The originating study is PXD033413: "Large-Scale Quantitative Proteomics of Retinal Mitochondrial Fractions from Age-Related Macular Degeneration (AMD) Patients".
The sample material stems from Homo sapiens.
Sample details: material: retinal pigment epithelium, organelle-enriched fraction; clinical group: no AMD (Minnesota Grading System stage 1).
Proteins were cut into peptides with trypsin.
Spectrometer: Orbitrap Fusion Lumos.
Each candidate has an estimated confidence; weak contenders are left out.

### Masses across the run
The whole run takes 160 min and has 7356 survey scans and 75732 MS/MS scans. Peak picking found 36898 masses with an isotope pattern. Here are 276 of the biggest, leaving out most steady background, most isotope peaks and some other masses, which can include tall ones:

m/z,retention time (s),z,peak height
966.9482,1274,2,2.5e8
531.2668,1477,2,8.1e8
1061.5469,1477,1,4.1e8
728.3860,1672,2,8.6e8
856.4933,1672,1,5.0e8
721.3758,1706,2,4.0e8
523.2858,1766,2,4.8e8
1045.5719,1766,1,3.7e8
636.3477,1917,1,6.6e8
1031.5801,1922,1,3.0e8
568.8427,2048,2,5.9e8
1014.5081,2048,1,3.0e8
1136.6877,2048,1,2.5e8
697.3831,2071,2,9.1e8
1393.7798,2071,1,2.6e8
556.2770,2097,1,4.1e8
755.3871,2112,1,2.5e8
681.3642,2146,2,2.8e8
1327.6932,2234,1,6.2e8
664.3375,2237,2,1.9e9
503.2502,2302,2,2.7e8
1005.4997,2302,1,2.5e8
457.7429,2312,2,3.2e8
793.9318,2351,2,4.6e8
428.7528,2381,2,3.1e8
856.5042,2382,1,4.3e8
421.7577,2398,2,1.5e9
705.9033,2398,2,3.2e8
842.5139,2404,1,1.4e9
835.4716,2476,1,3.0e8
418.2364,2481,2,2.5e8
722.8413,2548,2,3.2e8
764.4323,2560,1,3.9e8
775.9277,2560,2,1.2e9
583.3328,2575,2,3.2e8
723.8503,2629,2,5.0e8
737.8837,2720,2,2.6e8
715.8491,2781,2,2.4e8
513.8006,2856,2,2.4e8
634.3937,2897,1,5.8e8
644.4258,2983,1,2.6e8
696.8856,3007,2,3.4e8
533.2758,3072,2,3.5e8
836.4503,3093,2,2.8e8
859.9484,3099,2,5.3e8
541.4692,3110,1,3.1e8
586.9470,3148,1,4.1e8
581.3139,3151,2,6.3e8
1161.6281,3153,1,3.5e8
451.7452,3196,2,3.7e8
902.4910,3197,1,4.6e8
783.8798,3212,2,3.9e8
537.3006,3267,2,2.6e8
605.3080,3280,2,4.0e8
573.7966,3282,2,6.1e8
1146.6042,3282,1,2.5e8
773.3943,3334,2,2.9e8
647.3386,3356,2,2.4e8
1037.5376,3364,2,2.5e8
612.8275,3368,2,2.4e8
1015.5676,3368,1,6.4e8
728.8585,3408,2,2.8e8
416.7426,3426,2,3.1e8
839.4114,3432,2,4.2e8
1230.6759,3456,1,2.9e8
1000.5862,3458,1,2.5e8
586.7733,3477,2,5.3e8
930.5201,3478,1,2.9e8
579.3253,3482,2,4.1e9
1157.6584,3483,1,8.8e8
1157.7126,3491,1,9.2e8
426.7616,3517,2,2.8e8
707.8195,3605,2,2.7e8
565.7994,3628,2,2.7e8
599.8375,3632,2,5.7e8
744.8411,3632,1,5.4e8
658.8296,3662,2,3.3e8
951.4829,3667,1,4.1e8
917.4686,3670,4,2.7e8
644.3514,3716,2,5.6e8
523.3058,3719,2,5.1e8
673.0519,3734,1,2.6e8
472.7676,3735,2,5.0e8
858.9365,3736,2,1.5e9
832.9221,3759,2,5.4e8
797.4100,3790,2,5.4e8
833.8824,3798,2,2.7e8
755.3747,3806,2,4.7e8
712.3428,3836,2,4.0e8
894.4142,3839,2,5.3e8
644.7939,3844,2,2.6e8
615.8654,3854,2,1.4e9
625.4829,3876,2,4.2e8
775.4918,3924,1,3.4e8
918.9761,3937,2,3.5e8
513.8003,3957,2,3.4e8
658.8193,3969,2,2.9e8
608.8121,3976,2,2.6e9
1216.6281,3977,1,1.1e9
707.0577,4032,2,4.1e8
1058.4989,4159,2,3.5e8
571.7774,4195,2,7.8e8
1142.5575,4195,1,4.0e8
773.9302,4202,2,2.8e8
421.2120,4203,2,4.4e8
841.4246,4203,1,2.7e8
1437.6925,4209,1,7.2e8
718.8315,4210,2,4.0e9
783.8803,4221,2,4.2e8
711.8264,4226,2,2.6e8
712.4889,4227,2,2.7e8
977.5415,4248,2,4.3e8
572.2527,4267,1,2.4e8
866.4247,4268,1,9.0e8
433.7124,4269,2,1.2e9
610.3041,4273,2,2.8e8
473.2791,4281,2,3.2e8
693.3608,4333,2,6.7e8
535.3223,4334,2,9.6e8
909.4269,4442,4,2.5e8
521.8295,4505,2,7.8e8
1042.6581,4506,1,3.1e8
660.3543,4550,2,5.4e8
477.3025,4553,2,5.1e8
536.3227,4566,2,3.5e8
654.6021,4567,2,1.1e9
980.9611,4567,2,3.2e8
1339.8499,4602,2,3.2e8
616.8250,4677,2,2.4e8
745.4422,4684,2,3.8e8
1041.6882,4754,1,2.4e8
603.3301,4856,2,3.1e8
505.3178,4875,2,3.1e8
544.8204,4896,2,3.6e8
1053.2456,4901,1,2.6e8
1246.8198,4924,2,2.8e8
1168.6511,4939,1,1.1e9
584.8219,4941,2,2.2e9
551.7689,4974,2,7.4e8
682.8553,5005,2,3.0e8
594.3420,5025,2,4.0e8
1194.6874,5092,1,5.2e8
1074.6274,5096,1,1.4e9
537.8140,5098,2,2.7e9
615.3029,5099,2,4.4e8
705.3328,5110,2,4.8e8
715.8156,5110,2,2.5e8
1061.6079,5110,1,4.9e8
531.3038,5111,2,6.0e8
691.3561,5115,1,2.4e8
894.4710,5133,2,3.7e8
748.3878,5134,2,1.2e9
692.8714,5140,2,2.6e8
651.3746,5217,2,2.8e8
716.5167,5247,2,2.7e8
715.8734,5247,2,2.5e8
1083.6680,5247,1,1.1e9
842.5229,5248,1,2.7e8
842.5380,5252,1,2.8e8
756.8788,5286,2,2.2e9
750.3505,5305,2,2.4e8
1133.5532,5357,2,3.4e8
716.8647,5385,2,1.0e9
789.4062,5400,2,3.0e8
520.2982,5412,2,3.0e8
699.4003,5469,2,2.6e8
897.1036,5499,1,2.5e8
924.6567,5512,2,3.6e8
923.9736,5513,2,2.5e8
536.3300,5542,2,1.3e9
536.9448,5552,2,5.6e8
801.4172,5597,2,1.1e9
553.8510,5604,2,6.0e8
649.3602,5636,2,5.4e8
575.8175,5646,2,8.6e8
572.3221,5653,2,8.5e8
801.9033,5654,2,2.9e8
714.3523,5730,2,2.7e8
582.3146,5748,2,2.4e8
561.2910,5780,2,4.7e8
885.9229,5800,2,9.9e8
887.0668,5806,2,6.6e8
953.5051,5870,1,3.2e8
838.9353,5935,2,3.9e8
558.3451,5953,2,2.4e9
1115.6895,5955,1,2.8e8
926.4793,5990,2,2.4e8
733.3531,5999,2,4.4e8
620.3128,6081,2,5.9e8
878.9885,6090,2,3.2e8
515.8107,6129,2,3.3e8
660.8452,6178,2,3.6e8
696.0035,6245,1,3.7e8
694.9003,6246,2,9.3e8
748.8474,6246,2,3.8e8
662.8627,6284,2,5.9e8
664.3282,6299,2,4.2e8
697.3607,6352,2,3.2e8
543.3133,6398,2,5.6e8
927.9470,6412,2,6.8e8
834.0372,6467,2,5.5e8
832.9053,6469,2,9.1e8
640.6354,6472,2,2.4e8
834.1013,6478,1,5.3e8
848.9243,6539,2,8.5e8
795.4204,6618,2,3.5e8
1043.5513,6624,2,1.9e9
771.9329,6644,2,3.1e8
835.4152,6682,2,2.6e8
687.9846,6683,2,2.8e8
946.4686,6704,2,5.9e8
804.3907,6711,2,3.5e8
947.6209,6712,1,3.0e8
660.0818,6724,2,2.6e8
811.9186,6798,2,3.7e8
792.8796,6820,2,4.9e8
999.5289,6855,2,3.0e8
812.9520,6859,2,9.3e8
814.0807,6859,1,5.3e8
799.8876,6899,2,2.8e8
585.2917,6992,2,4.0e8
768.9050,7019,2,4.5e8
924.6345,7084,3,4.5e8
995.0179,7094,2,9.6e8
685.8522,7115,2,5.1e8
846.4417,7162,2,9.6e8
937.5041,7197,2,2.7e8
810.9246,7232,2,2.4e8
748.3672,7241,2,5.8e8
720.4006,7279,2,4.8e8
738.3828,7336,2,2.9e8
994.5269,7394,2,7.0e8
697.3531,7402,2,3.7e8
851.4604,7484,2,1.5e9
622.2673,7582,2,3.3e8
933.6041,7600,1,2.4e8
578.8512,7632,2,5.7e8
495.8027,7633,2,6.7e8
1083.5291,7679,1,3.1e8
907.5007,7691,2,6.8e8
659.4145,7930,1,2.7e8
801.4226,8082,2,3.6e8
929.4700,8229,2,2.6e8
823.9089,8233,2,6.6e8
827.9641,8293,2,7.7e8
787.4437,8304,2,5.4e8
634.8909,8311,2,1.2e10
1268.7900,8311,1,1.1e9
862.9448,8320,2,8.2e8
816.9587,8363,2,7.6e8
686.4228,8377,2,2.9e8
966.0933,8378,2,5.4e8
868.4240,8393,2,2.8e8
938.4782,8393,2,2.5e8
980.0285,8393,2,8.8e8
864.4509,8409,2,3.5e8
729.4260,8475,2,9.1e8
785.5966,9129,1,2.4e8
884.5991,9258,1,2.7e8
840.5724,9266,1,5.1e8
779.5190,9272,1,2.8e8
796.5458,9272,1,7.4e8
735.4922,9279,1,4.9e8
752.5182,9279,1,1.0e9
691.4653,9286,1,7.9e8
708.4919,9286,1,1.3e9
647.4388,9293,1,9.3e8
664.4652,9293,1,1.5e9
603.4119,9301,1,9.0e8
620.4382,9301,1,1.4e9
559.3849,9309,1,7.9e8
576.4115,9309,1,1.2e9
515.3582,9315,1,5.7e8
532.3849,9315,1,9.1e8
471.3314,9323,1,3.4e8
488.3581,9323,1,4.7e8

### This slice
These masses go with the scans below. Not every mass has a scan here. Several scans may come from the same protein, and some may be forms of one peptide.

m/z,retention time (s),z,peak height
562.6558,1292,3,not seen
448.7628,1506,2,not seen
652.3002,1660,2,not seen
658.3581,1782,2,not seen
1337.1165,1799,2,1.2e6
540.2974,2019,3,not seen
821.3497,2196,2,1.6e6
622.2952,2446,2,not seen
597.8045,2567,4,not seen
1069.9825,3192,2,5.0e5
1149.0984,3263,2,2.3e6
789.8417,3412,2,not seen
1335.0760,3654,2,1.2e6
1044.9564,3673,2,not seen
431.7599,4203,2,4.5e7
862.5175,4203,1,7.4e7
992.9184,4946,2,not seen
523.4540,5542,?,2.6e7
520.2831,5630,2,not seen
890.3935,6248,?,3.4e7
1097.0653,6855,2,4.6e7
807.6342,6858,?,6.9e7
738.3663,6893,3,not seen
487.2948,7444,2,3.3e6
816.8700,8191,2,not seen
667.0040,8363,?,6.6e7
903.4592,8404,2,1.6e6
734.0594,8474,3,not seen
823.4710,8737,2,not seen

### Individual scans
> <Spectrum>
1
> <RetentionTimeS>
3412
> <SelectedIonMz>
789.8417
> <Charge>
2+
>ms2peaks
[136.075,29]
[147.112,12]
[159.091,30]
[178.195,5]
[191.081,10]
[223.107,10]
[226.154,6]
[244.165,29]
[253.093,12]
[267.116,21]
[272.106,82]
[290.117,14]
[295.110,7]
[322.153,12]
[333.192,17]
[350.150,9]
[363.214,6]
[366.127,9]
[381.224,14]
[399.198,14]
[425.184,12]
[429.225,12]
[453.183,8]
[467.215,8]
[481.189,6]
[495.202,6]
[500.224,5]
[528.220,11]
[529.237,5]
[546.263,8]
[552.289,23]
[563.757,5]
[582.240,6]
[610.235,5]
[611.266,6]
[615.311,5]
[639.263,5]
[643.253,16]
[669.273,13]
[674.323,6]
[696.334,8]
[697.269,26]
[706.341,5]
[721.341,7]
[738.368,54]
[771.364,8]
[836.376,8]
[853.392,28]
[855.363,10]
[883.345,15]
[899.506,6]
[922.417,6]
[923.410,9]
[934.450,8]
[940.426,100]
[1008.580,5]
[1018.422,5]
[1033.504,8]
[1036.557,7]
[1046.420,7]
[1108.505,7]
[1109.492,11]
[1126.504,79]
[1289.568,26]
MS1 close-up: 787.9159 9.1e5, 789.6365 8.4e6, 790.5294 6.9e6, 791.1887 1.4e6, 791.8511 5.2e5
Best match: GTMYWSDWGNHPK, probability 99%
Protein: Prolow-density lipoprotein receptor-related protein 1 (LRP1, Q07954)
Peak annotations:
- y1 +K, 147.112
- y2 +P, 244.165
- y3 +H, 381.224
- y5 +GN, 552.289
- y6 +W, 738.368
- y7 +D, 853.392
- y8 +S, 940.426
- y9 +W, 1126.504
- y9^2, 563.757
- y10 +Y, 1289.568
- b3 +GTM, 290.117
- b4 +Y, 453.183
- b5 +W, 639.263
- y2-18, 226.154
- y3-18, 363.214
- y6-17, 721.341
- y8-18, 922.417
- b3-18, 272.106
- a4, 425.184
- a5, 611.266
- int. MY-28, 267.116
- int. MY, 295.110
- int. YW-28, 322.153
- int. YW, 350.150
- int. MYW, 481.189
- int. TMYW, 582.240
- imm(Y), 136.075
- imm(W), 159.091

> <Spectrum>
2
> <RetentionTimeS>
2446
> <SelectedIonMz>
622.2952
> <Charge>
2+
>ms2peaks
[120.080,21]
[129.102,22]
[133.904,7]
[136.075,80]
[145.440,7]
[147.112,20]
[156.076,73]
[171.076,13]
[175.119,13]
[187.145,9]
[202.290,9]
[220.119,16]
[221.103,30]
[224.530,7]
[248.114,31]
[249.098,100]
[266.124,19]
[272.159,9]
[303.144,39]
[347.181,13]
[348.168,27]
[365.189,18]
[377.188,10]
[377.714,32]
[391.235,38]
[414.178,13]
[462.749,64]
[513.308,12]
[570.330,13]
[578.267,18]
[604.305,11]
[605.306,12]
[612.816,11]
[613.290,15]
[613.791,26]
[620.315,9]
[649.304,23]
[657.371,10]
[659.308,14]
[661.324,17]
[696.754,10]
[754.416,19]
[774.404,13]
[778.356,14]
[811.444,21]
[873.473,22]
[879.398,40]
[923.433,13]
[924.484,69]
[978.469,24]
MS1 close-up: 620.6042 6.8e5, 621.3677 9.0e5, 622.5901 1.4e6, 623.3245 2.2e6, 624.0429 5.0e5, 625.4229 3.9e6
Best match: QHVTEAFQFH, probability 99%
Protein: D-3-phosphoglycerate dehydrogenase (PHGDH, O43175)
Peak annotations:
- y1 +H, 156.076
- y2 +F, 303.144
- y4 +FQ, 578.267
- y5 +A, 649.304
- y6 +E, 778.356
- y7 +T, 879.398
- y8 +V, 978.469
- b2 +QH, 266.124
- b3 +V, 365.189
- y3-17, 414.178
- b2-18, 248.114
- b2-17, 249.098
- b3-18, 347.181
- b3-17, 348.168
- b8-18, 923.433
- parent-18^2, 613.290
- parent-17^2, 613.791
- imm(F), 120.080

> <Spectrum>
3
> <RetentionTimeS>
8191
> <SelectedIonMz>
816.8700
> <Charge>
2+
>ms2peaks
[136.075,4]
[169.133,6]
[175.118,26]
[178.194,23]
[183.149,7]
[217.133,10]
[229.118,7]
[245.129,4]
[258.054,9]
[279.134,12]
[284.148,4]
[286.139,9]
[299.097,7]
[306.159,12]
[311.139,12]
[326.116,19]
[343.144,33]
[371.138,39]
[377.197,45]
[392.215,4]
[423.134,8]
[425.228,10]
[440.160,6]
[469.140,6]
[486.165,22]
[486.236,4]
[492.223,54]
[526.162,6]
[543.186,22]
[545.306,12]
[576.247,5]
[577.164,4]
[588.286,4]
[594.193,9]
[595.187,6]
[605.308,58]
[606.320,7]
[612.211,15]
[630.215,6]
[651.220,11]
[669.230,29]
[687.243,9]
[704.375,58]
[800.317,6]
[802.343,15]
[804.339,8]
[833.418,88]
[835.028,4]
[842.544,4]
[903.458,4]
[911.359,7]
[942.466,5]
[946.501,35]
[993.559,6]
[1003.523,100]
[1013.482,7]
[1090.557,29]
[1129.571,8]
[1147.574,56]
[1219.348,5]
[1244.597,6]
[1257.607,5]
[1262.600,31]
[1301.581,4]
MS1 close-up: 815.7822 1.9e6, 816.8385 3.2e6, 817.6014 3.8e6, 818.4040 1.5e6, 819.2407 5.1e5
Best match: C[Carbamidomethyl]N[Ammonia-loss]LDGSGLEVIDAMR, probability 75%; anything else, probability 25%
Protein: Prolow-density lipoprotein receptor-related protein 1 (LRP1, Q07954), if the peptide is right
Peak annotations:
- y1 +R, 175.118
- y2 +M, 306.159
- y3 +A, 377.197
- y4 +D, 492.223
- y5 +I, 605.308
- y6 +V, 704.375
- y7 +E, 833.418
- y8 +L, 946.501
- y9 +G, 1003.523
- y10 +S, 1090.557
- y11 +G, 1147.574
- y12 +D, 1262.600
- b2 +C[Carbamidomethyl]N[Ammonia-loss], 258.054
- b3 +L, 371.138
- b4 +D, 486.165
- b5 +G, 543.186
- b6 +S, 630.215
- b7 +G, 687.243
- b8 +L, 800.317
- y5-17, 588.286
- y11-18, 1129.571
- y12-18, 1244.597
- b4-17, 469.140
- b5-17, 526.162
- b6-18, 612.211
- b7-18, 669.230
- b9-18, 911.359
- a3, 343.144
- int. LD, 229.118
- int. LDG, 286.139

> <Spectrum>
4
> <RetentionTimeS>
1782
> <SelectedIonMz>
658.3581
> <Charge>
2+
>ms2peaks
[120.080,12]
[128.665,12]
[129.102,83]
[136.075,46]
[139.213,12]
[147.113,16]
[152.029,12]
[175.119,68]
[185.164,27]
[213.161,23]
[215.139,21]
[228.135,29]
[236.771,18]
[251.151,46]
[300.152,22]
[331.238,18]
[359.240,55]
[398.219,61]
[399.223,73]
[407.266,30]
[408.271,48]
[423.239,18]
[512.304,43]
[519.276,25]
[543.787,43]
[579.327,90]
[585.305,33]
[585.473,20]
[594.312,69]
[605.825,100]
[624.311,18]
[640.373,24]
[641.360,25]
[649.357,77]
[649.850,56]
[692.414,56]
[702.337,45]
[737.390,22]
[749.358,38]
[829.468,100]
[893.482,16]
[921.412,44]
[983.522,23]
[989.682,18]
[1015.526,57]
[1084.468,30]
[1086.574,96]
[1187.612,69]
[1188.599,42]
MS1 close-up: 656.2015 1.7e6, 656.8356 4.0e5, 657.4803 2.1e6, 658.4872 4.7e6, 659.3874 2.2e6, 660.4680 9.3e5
Best match: KTAGEHLGVTFR, probability 99%
Protein: MAGUK p55 subfamily member 2 (MPP2, Q14168)
Peak annotations:
- y1 +R, 175.119
- y3 +TF, 423.239
- y5 +GV, 579.327
- y6 +L, 692.414
- y7 +H, 829.468
- y9 +GE, 1015.526
- y10 +A, 1086.574
- y10^2, 543.787
- y11 +T, 1187.612
- y11^2, 594.312
- b6, 624.311
- b7 +L, 737.390
- b9 +GV, 893.482
- y11-18^2, 585.305
- parent-18^2, 649.357
- parent-17^2, 649.850
- int. HL, 251.151
- imm(F), 120.080

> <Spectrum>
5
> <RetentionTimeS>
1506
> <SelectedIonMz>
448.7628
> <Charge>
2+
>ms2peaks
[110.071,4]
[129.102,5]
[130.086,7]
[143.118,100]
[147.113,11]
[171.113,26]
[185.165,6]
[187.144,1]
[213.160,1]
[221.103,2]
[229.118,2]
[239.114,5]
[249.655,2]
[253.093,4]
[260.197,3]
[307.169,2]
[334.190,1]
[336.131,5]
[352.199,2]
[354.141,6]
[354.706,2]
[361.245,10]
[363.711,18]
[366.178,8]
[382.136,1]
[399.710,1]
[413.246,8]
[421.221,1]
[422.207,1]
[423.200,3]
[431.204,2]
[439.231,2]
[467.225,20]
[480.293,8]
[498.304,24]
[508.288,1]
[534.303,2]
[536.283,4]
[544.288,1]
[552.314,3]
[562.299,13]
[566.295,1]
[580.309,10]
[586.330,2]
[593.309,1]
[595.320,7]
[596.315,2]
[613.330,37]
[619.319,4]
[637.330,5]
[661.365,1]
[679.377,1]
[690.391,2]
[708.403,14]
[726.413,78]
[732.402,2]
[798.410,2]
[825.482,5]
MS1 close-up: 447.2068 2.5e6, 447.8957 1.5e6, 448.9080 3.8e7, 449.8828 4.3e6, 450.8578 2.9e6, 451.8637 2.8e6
Best match: AVIDHTIK, probability 99%
Protein: Peroxisomal bifunctional enzyme (EHHADH, Q08426)
Peak annotations:
- y1 +K, 147.113
- y2 +I, 260.197
- y3 +T, 361.245
- y4 +H, 498.304
- y4^2, 249.655
- y5 +D, 613.330
- y5^2, 307.169
- y6 +I, 726.413
- y6^2, 363.711
- y7 +V, 825.482
- y7^2, 413.246
- b2 +AV, 171.113
- b5 +IDH, 536.283
- b6 +T, 637.330
- y1-18, 129.102
- y1-17, 130.086
- y4-18, 480.293
- y5-18, 595.320
- y6-18, 708.403
- y6-18^2, 354.706
- b6-18, 619.319
- b7-18, 732.402
- a2, 143.118
- a5, 508.288
- int. VI-28, 185.165
- int. VI, 213.160
- int. HT-18, 221.103
- int. ID, 229.118
- int. HT, 239.114
- int. DH, 253.093
- int. HTI-18, 334.190
- int. DHT-18, 336.131
- int. HTI, 352.199
- int. DHT, 354.141
- int. IDH, 366.178
- int. IDHT, 467.225
- imm(H), 110.071

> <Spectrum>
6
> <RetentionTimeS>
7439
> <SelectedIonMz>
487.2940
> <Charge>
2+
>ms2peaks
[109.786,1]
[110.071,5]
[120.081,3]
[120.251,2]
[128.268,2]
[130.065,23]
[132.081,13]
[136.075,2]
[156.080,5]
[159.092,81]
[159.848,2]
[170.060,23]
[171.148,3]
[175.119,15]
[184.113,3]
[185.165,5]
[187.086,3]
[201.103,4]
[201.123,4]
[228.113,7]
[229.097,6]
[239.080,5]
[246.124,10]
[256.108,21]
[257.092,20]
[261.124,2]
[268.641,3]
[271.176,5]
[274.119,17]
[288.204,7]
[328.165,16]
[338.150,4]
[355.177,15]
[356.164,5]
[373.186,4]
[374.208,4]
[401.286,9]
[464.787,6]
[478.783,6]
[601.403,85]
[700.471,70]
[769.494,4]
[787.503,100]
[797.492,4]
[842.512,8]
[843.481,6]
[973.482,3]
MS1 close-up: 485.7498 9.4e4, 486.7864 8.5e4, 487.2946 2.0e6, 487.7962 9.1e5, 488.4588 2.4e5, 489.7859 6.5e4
Best match: WSVISLLR, probability 99%
Protein: Tectonic-3 (TCTN3, Q6NUS6) (or a close relative)
Peak annotations:
- y1 +R, 175.119
- y2 +L, 288.204
- y3 +L, 401.286
- y5 +IS, 601.403
- y6 +V, 700.471
- y7 +S, 787.503
- b2 +WS, 274.119
- b3 +V, 373.186
- y2-17, 271.176
- y7-18, 769.494
- b2-18, 256.108
- b3-18, 355.177
- a2, 246.124
- parent-17^2, 478.783
- int. IS, 201.123
- imm(W), 159.092

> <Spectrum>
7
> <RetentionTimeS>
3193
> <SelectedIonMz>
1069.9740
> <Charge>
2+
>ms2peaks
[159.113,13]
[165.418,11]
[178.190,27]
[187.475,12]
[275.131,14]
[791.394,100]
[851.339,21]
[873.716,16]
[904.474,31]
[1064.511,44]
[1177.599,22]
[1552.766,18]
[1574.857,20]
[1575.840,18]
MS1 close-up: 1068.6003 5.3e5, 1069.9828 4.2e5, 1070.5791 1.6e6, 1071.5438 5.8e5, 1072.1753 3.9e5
Best match: SVNNGDC[Carbamidomethyl]SQLC[Carbamidomethyl]LPTSETTR, probability 60%; anything else, probability 40%
Protein: Prolow-density lipoprotein receptor-related protein 1 (LRP1, Q07954), if the peptide is right
Peak annotations:
- y7, 791.394
- y8 +L, 904.474
- y9 +C[Carbamidomethyl], 1064.511
- y10 +L, 1177.599
- a2, 159.113

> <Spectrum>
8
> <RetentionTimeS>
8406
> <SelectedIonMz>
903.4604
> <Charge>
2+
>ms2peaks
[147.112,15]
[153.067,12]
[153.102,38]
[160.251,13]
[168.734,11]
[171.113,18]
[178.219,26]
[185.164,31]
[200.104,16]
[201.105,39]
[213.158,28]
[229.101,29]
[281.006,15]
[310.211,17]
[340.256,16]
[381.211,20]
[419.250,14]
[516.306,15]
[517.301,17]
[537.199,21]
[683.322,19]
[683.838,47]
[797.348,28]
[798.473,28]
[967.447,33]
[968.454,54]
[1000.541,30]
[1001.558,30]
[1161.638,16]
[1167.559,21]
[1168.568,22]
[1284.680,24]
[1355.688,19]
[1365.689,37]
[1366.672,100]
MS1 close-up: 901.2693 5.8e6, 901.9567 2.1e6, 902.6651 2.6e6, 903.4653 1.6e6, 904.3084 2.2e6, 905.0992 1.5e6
Best match: VLPMPTSIGIFLDC[Carbamidomethyl]DK, probability 99%
Protein: E3 ubiquitin-protein ligase TRIM36 (TRIM36, Q9NQ86)
Peak annotations:
- y1 +K, 147.112
- y4 +DC[Carbamidomethyl]D, 537.199
- y6 +FL, 797.348
- y8 +GI, 967.447
- y10 +SI, 1167.559
- y12 +PT, 1365.689
- b2 +VL, 213.158
- b3 +P, 310.211
- a2, 185.164
- y10 13C, 1168.568

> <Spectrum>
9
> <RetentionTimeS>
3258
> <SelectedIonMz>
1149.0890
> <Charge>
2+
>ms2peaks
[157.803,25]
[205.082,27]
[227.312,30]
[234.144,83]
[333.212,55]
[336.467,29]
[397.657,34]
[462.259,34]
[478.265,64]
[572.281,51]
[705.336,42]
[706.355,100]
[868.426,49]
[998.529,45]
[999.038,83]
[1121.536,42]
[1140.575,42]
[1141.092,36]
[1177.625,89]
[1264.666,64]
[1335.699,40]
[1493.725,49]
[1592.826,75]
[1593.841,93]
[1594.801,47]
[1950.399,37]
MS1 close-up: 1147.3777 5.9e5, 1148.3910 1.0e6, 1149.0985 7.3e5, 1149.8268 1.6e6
Best match: SVDNRPQAPLVSASAVNEEVSK, probability 90%
Protein: Brefeldin A-inhibited guanine nucleotide-exchange protein 1 (ARFGEF1, Q9Y6D6)
Peak annotations:
- y2 +SK, 234.144
- y3 +V, 333.212
- y4 +E, 462.259
- y6 +NE, 705.336
- y19^2, 998.529
- b5, 572.281
- b8 +PQA, 868.426
- b11 +PLV, 1177.625
- b12 +S, 1264.666
- b13 +A, 1335.699
- b16 +SAV, 1592.826
- parent-17^2, 1140.575
- y19^2 13C, 999.038
- b16 13C, 1593.841

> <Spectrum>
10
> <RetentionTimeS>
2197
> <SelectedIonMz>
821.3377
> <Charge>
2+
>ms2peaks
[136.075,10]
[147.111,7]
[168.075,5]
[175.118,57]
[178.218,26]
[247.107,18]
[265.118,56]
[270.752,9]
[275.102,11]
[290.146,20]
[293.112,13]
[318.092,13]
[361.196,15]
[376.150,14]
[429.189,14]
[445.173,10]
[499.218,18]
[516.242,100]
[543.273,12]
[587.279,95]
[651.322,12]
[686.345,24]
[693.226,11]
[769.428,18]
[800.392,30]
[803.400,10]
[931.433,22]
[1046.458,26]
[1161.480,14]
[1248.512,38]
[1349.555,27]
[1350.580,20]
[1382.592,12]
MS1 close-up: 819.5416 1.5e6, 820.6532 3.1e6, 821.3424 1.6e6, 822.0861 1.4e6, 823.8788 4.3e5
Best match: EYTSDDMNVAPEDR, probability 99%
Protein: Brefeldin A-inhibited guanine nucleotide-exchange protein 1 (ARFGEF1, Q9Y6D6)
Peak annotations:
- y1 +R, 175.118
- y2 +D, 290.146
- y4 +PE, 516.242
- y5 +A, 587.279
- y6 +V, 686.345
- y7 +N, 800.392
- y8 +M, 931.433
- y9 +D, 1046.458
- y10 +D, 1161.480
- y11 +S, 1248.512
- y12 +T, 1349.555
- b2 +EY, 293.112
- y4-17, 499.218
- b2-18, 275.102
- b3-18, 376.150
- b6-18, 693.226
- a2, 265.118
- int. SDD, 318.092
- imm(Y), 136.075

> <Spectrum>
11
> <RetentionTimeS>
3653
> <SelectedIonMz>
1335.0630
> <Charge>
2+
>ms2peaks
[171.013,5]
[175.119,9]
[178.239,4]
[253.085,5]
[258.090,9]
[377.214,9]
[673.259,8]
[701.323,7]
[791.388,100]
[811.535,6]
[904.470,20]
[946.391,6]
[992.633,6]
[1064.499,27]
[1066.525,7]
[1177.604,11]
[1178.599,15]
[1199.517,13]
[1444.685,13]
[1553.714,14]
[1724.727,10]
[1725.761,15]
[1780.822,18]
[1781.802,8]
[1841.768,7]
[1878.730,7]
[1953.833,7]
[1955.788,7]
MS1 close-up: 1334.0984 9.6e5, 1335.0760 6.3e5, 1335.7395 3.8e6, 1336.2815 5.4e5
Best match: GTNPC[Carbamidomethyl]SVNNGDC[Carbamidomethyl]SQ[Deamidated]LC[Carbamidomethyl]LPTSETTR, probability 60%; GTNPC[Carbamidomethyl]SVNN[Deamidated]GDC[Carbamidomethyl]SQLC[Carbamidomethyl]LPTSETTR, probability 20%; GTNPC[Carbamidomethyl]SVN[Deamidated]NGDC[Carbamidomethyl]SQLC[Carbamidomethyl]LPTSETTR, probability 5%; anything else, probability 15%
Localization is not certain.
Protein: Prolow-density lipoprotein receptor-related protein 1 (LRP1, Q07954)
Peak annotations (best match):
- y1 +R, 175.119
- y3 +TT, 377.214
- y7, 791.388
- y8 +L, 904.470
- y9 +C[Carbamidomethyl], 1064.499
- y10 +L, 1177.604
- y13 +C[Carbamidomethyl]SQ[Deamidated], 1553.714
- y15 +GD, 1725.761
- y17 +NN, 1953.833
- b17, 1878.730
- int. PC[Carbamidomethyl], 258.090
- y10 13C, 1178.599

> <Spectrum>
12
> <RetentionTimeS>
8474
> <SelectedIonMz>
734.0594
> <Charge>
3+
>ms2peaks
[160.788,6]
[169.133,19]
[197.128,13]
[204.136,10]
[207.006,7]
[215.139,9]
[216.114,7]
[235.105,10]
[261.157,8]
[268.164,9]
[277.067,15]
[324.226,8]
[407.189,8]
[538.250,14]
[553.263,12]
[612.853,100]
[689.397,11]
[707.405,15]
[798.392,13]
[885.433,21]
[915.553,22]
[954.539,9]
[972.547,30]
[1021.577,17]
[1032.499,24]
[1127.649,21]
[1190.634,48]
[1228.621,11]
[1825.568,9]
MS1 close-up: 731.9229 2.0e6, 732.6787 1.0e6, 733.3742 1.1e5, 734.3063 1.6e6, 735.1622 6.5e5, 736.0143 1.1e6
Best match: ELILHTPPAPVFSFLFDEK, probability 90%
Protein: E3 ubiquitin-protein ligase TRIM36 (TRIM36, Q9NQ86)
Peak annotations:
- y4, 538.250
- y6 +FL, 798.392
- y7 +S, 885.433
- y8 +F, 1032.499
- y10 +PV, 1228.621
- b6, 707.405
- b9 +PPA, 972.547
- b6-18, 689.397
- b9-18, 954.539
- a2, 215.139
- int. APV, 268.164

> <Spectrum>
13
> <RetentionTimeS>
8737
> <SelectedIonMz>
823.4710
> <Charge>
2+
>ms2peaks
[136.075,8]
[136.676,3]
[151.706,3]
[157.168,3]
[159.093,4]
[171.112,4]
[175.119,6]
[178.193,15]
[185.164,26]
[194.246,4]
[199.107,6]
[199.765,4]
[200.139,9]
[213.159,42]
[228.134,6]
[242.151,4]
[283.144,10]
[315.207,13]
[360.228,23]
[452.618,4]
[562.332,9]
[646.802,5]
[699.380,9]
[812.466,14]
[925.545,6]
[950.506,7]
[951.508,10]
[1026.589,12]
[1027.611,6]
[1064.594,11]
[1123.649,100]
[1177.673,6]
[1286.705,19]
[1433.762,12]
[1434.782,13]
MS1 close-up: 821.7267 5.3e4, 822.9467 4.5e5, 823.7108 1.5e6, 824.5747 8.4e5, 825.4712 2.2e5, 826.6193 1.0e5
Best match: VLFYPTLLYTLFR, probability 99%
Protein: Phosphatidylglycerophosphatase and protein-tyrosine phosphatase 1 (PTPMT1, Q8WUK0)
Peak annotations:
- y1 +R, 175.119
- y5, 699.380
- y6 +L, 812.466
- y7 +L, 925.545
- y8 +T, 1026.589
- y9 +P, 1123.649
- y9^2, 562.332
- y10 +Y, 1286.705
- y11 +F, 1433.762
- b2 +VL, 213.159
- b3 +F, 360.228
- a2, 185.164
- int. PT-28, 171.112
- int. PT, 199.107
- imm(Y), 136.075

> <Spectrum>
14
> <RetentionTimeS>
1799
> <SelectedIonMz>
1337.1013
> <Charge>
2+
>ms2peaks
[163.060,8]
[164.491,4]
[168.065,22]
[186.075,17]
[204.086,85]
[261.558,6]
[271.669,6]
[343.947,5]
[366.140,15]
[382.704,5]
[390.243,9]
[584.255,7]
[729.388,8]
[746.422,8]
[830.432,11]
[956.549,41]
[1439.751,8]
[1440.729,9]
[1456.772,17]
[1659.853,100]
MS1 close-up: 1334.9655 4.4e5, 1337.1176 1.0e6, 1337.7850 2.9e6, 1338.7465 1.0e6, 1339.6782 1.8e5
Best match: LN[Glycan:HexNAc2Hex5]GTDPIVAADSKR, probability 90%
Protein: Prolow-density lipoprotein receptor-related protein 1 (LRP1, Q07954)
Peak annotations:
- y3 +SKR, 390.243
- y7, 746.422
- y9 +PI, 956.549
- y7-17, 729.388
- oxonium HexNAc-2H2O, 168.065
- oxonium HexNAc-H2O, 186.075
- oxonium HexNAc, 204.086
- oxonium HexHexNAc, 366.140
- Y1^2, 830.432
- Y0, 1456.772
- Y1, 1659.853

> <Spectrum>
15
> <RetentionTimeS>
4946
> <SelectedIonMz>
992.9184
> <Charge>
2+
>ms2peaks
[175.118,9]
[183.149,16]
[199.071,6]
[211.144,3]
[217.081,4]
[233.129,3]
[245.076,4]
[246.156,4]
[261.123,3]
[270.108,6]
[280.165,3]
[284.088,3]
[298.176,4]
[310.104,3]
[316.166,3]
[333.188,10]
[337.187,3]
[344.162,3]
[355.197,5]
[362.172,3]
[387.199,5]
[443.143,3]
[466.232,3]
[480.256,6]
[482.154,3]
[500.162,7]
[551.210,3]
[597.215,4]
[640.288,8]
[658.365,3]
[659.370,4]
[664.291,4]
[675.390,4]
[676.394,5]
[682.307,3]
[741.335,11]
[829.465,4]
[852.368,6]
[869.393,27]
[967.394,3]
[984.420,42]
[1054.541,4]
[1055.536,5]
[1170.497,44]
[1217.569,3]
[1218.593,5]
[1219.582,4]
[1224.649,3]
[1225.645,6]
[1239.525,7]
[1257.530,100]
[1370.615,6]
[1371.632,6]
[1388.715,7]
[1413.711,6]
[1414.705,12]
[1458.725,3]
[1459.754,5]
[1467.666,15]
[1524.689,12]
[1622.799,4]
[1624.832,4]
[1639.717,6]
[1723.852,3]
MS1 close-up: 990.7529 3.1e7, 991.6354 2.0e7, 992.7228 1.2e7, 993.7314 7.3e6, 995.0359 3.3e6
Best match: ESEDGPVSWDQTC[Propionamide]FSAR, probability 65%; anything else, probability 35%
Protein: Zinc transporter ZIP12 (SLC39A12, Q504Y0), if the peptide is right
Peak annotations:
- y1 +R, 175.118
- y2 +A, 246.156
- y3 +S, 333.188
- y4 +F, 480.256
- y11, 1370.615
- y12 +P, 1467.666
- y13 +G, 1524.689
- y14 +D, 1639.717
- b2 +ES, 217.081
- b2-18, 199.071
- b4-18, 443.143
- b5-18, 500.162
- b6-18, 597.215
- int. DGP, 270.108

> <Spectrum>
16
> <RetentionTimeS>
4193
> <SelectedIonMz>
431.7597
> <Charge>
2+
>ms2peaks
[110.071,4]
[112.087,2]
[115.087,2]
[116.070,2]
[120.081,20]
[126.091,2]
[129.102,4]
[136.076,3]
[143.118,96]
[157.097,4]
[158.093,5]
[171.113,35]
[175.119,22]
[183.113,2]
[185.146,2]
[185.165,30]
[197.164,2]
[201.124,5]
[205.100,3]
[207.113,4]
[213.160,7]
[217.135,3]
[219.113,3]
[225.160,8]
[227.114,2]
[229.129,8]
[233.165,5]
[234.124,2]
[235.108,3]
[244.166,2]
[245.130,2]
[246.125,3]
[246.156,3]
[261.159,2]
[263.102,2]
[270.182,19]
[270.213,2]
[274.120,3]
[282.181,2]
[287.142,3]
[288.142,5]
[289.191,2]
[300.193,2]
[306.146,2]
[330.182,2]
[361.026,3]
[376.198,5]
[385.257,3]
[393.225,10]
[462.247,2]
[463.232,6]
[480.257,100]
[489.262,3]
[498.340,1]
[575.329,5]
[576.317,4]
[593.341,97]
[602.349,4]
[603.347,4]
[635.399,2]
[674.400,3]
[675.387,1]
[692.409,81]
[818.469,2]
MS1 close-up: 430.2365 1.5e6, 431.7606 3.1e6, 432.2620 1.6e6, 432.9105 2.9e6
Best match: GIVISFAR, probability 99%
Protein: Peroxisomal bifunctional enzyme (EHHADH, Q08426)
Peak annotations:
- y1 +R, 175.119
- y2 +A, 246.156
- y3 +F, 393.225
- y4 +S, 480.257
- y5 +I, 593.341
- y6 +V, 692.409
- b2 +GI, 171.113
- b3 +V, 270.182
- y1-17, 158.093
- y2-17, 229.129
- y3-17, 376.198
- y4-18, 462.247
- y4-17, 463.232
- y5-18, 575.329
- y5-17, 576.317
- y6-18, 674.400
- y6-17, 675.387
- a2, 143.118
- int. IS-18, 183.113
- int. IV-28, 185.165
- int. IS, 201.124
- int. SF-28, 207.113
- int. IV, 213.160
- int. FA, 219.113
- int. SF, 235.108
- int. VIS-18, 282.181
- int. VIS, 300.193
- int. SFA, 306.146
- imm(R-17), 112.087
- imm(F), 120.081

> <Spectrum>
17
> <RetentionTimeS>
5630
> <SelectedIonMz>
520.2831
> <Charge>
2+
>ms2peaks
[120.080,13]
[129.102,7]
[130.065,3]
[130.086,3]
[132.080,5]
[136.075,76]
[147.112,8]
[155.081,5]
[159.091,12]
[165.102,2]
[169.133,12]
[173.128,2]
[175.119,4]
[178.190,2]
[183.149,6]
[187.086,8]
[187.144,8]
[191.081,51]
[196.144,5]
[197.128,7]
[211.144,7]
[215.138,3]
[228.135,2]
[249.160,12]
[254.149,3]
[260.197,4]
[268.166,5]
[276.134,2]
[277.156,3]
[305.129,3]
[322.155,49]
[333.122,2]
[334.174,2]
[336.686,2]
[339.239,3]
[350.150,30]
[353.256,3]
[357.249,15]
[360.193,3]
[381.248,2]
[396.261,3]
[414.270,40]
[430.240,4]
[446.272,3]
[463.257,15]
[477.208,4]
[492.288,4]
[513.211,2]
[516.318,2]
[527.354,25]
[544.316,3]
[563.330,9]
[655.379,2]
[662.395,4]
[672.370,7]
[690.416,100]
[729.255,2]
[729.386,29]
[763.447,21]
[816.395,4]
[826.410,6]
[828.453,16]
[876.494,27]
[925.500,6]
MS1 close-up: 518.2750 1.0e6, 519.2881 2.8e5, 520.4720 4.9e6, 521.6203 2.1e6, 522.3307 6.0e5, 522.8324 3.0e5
Best match: YWYLGPLK, probability 99%
Protein: Acylglycerol kinase, mitochondrial (AGK, Q53H12)
Peak annotations:
- y1 +K, 147.112
- y2 +L, 260.197
- y3 +P, 357.249
- y4 +G, 414.270
- y5 +L, 527.354
- y6 +Y, 690.416
- y7 +W, 876.494
- b2 +YW, 350.150
- b3 +Y, 513.211
- y1-18, 129.102
- y1-17, 130.086
- y3-18, 339.239
- y4-18, 396.261
- y7-17^2, 430.240
- a2, 322.155
- int. GP, 155.081
- int. PL-28, 183.149
- int. PL, 211.144
- int. YL-28, 249.160
- int. LGP, 268.166
- int. YL, 277.156
- int. YLG, 334.174
- int. LGPL, 381.248
- imm(Y), 136.075
- imm(W), 159.091

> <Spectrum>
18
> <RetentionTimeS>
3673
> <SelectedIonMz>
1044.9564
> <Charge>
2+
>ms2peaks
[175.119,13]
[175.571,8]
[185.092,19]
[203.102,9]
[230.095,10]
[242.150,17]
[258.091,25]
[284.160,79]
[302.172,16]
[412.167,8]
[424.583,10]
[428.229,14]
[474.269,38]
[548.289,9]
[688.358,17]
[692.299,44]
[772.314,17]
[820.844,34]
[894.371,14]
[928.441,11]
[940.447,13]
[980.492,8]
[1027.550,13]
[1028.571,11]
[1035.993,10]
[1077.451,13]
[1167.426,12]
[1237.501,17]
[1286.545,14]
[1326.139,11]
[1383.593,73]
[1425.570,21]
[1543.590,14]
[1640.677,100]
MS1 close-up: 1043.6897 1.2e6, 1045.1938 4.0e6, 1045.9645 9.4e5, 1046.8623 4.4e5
Best match: TTVFPC[Carbamidomethyl]PGC[Carbamidomethyl]EHDVDLGER, probability 99%
Protein: E3 ubiquitin-protein ligase TRIM36 (TRIM36, Q9NQ86)
Peak annotations:
- y1 +R, 175.119
- y4 +LGE, 474.269
- y6 +VD, 688.358
- y8 +HD, 940.447
- y12, 1383.593
- y12^2, 692.299
- y13^2 +C[Carbamidomethyl], 772.314
- y14 +P, 1640.677
- y14^2, 820.844
- y15^2 +F, 894.371
- b2 +TT, 203.102
- b3 +V, 302.172
- b11, 1286.545
- b2-18, 185.092
- b3-18, 284.160
- int. PC[Carbamidomethyl]-28, 230.095
- int. PC[Carbamidomethyl], 258.091
- int. PC[Carbamidomethyl]PG, 412.167

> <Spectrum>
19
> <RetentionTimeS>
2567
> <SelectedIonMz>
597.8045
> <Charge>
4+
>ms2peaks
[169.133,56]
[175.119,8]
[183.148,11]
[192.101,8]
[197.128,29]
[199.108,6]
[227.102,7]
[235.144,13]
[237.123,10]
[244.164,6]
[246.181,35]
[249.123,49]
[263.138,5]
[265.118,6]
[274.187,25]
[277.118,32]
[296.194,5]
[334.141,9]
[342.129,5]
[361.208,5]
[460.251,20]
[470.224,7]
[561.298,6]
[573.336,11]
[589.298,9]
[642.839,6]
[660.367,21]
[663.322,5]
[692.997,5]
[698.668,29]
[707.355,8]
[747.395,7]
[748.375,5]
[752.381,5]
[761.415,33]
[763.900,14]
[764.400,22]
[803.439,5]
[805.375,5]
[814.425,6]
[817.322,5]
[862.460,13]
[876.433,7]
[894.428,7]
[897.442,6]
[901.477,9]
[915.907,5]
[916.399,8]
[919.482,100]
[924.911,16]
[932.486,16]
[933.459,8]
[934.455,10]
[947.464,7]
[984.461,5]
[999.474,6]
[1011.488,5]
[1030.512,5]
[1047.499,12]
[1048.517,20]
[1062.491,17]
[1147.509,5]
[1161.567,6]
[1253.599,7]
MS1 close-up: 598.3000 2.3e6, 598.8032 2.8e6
Best match: none found
Some peaks fit a peptide that may have been co-isolated: VPVPEDKYTAQVDAEEKEDVK, 4+, precursor 598.05. Ions: b2 197.128, y2 246.181, b3 296.194, y3 361.208, y7 876.433, y8 947.464, y9 1062.491, y10 1161.567

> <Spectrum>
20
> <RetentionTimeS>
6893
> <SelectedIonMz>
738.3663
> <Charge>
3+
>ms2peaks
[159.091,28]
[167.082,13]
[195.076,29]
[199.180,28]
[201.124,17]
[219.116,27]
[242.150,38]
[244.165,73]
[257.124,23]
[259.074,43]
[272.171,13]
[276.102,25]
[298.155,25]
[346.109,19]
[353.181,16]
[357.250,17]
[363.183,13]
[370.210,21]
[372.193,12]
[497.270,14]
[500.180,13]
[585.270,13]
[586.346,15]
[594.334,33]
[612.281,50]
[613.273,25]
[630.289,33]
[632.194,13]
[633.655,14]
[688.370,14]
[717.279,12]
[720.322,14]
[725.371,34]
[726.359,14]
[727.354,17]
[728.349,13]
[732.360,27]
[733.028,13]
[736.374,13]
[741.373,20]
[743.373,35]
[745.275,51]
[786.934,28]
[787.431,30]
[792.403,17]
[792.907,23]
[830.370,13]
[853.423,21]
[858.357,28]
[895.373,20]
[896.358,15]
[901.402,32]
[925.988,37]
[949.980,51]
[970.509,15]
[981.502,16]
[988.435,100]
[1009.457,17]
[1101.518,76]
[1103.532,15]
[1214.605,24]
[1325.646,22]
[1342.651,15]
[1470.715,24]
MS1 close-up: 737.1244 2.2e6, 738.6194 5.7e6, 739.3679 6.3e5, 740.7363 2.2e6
Best match: QM[Oxidation]SPGIIQQLLSC[Carbamidomethyl]SC[Carbamidomethyl]HLPK, probability 99%
Protein: Zinc transporter ZIP12 (SLC39A12, Q504Y0)
Peak annotations:
- y2 +PK, 244.165
- y3 +L, 357.250
- y6 +SC[Carbamidomethyl]H, 741.373
- y7 +C[Carbamidomethyl], 901.402
- y8 +S, 988.435
- y9 +L, 1101.518
- y10 +L, 1214.605
- y11 +Q, 1342.651
- y12 +Q, 1470.715
- y13^2 +I, 792.403
- y16^2 +PGI, 925.988
- b2 +QM[Oxidation], 276.102
- b6, 630.289
- b7 +I, 743.373
- y11-17, 1325.646
- y12-17^2, 727.354
- b2-17, 259.074
- b3-17, 346.109
- b5-17, 500.180
- b6-18, 612.281
- b6-17, 613.273
- b7-18, 725.371
- b7-17, 726.359
- b8-18, 853.423
- parent-18^3, 732.360
- int. LS, 201.124
- int. IQ, 242.150
- int. QQ, 257.124
- int. IQQ, 370.210
- y13^2 13C, 792.907

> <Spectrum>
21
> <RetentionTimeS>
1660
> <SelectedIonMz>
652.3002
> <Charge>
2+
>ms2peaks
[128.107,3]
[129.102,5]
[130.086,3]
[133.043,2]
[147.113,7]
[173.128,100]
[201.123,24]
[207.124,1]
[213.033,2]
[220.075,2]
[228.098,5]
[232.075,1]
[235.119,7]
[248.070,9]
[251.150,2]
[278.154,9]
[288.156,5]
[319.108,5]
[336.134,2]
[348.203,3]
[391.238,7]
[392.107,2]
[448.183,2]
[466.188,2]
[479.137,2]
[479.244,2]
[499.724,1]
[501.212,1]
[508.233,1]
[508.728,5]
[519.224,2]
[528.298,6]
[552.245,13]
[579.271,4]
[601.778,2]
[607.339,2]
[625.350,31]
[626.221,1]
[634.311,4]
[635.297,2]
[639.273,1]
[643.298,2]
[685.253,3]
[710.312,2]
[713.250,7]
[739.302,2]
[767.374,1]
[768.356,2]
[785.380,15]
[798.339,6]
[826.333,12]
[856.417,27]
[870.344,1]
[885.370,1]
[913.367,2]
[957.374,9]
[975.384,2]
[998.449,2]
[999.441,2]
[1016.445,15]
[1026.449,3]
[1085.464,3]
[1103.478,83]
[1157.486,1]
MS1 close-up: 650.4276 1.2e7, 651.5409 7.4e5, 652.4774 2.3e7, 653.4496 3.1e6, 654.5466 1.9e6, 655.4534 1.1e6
Best match: TVSC[Carbamidomethyl]AC[Carbamidomethyl]PHLMK, probability 99%
Protein: Prolow-density lipoprotein receptor-related protein 1 (LRP1, Q07954)
Peak annotations:
- y1 +K, 147.113
- y2 +M, 278.154
- y3 +L, 391.238
- y4 +H, 528.298
- y5 +P, 625.350
- y6 +C[Carbamidomethyl], 785.380
- y7 +A, 856.417
- y8 +C[Carbamidomethyl], 1016.445
- y8^2, 508.728
- y9 +S, 1103.478
- y9^2, 552.245
- y10^2 +V, 601.778
- b2 +TV, 201.123
- b3 +S, 288.156
- b4 +C[Carbamidomethyl], 448.183
- b5 +A, 519.224
- b8 +C[Carbamidomethyl]PH, 913.367
- b9 +L, 1026.449
- b10 +M, 1157.486
- y1-18, 129.102
- y1-17, 130.086
- y6-17, 768.356
- y9-18, 1085.464
- b5-18, 501.212
- a2, 173.128
- a8, 885.370
- a9, 998.449
- parent-18^2, 643.298
- int. PH-28, 207.124
- int. SC[Carbamidomethyl]-28, 220.075
- int. C[Carbamidomethyl]A, 232.075
- int. PH, 235.119
- int. SC[Carbamidomethyl], 248.070
- int. HL, 251.150
- int. SC[Carbamidomethyl]A, 319.108
- int. PHL, 348.203
- int. C[Carbamidomethyl]AC[Carbamidomethyl], 392.107
- int. AC[Carbamidomethyl]PH, 466.188
- int. SC[Carbamidomethyl]AC[Carbamidomethyl], 479.137
- int. PHLM, 479.244
- int. C[Carbamidomethyl]PHL, 508.233
- imm(C(cam)), 133.043

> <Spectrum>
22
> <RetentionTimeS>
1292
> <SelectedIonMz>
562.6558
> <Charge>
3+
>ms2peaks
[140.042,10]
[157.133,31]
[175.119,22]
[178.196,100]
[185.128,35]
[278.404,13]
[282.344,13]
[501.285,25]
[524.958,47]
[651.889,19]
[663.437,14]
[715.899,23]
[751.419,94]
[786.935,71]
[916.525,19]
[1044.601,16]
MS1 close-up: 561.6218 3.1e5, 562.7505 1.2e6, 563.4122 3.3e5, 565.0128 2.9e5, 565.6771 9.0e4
Best match: LAAKLSATLEQAAATAR, probability 90%
Protein: Epiplakin (EPPK1, P58107)
Peak annotations:
- y1 +R, 175.119
- y14^2, 715.899
- y15^2 +A, 751.419
- y16^2 +A, 786.935
- y16^3, 524.958
- b2 +LA, 185.128
- a2, 157.133

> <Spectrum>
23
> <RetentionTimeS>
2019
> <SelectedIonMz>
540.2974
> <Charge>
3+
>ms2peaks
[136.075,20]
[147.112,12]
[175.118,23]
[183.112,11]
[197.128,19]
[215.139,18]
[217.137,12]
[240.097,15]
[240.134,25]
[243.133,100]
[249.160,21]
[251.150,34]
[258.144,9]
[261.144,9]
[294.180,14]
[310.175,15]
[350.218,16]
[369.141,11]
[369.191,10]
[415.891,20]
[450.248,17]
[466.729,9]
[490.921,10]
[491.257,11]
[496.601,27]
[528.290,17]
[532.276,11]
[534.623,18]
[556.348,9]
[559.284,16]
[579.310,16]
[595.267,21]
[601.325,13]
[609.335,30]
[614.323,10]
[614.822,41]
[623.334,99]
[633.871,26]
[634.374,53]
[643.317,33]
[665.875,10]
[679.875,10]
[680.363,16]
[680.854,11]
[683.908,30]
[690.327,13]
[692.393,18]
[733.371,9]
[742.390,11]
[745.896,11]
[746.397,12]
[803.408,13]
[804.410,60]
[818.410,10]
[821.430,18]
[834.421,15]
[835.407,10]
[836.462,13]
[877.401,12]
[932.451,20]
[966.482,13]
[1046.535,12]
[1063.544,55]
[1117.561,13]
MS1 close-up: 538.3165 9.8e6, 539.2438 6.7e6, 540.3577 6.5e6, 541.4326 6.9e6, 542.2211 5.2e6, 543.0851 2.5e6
Best match: KAVEKPPQTEHIEL, probability 90%
Protein: Liver carboxylesterase 1 (CES1, P23141)
Peak annotations:
- y2 +EL, 261.144
- y8, 966.482
- y9 +P, 1063.544
- y9^2, 532.276
- y13^2, 745.896
- b5, 556.348
- b11^2, 623.334
- b12^2 +I, 679.875
- y2-18, 243.133
- b2-17, 183.112
- b11-18^2, 614.323
- b11-17^2, 614.822
- parent-17^3, 534.623
- y13^2 13C, 746.397

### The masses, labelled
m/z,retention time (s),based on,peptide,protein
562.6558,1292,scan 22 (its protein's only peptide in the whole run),LAAKLSATLEQAAATAR,EPPK1 (rests on one peptide)
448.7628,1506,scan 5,AVIDHTIK,EHHADH
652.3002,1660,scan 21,TVSC[Carbamidomethyl]AC[Carbamidomethyl]PHLMK,LRP1
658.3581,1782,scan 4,KTAGEHLGVTFR,MPP2
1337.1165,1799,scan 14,LN[Glycan:HexNAc2Hex5]GTDPIVAADSKR,LRP1
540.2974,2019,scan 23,KAVEKPPQTEHIEL,CES1
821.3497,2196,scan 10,EYTSDDMNVAPEDR,ARFGEF1
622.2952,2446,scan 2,QHVTEAFQFH,PHGDH
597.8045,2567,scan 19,unlabelled,-
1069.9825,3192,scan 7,SVNNGDC[Carbamidomethyl]SQLC[Carbamidomethyl]LPTSETTR (uncertain),"LRP1, if the peptide is right"
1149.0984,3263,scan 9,SVDNRPQAPLVSASAVNEEVSK,ARFGEF1
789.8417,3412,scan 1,GTMYWSDWGNHPK,LRP1
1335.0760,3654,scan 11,GTNPC[Carbamidomethyl]SVNNGDC[Carbamidomethyl]SQ[Deamidated]LC[Carbamidomethyl]LPTSETTR (site uncertain),LRP1
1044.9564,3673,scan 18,TTVFPC[Carbamidomethyl]PGC[Carbamidomethyl]EHDVDLGER,TRIM36
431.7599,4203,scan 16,GIVISFAR,EHHADH
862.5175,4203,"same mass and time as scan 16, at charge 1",GIVISFAR,EHHADH
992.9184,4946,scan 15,ESEDGPVSWDQTC[Propionamide]FSAR (uncertain),"SLC39A12, if the peptide is right"
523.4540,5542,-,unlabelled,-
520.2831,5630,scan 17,YWYLGPLK,AGK
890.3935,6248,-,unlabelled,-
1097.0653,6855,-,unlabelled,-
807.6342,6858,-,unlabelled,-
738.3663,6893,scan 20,QM[Oxidation]SPGIIQQLLSC[Carbamidomethyl]SC[Carbamidomethyl]HLPK,SLC39A12
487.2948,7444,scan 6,WSVISLLR,TCTN3 (or a close relative)
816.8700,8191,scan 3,C[Carbamidomethyl]N[Ammonia-loss]LDGSGLEVIDAMR (uncertain),"LRP1, if the peptide is right"
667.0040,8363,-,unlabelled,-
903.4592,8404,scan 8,VLPMPTSIGIFLDC[Carbamidomethyl]DK,TRIM36
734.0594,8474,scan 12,ELILHTPPAPVFSFLFDEK,TRIM36
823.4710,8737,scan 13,VLFYPTLLYTLFR,PTPMT1

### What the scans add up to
- Scans 1, 11, 14 and 21: 4 peptides of Prolow-density lipoprotein receptor-related protein 1 (LRP1, Q07954). These scans cover residues 1560-1570, 1846-1869, 4013-4025 and 4074-4087 of its 4544 residues. Scans 3 and 7 may belong here too.
- Scans 5 and 16: 2 peptides of Peroxisomal bifunctional enzyme (EHHADH, Q08426). These scans cover residues 39-46 and 311-318 of its 723 residues.
- Scans 8, 12 and 18: 3 peptides of E3 ubiquitin-protein ligase TRIM36 (TRIM36, Q9NQ86). These scans cover residues 110-127, 502-520 and 659-674 of its 728 residues.
- Scans 9 and 10: 2 peptides of Brefeldin A-inhibited guanine nucleotide-exchange protein 1 (ARFGEF1, Q9Y6D6). These scans cover residues 1363-1376 and 1580-1601 of its 1849 residues.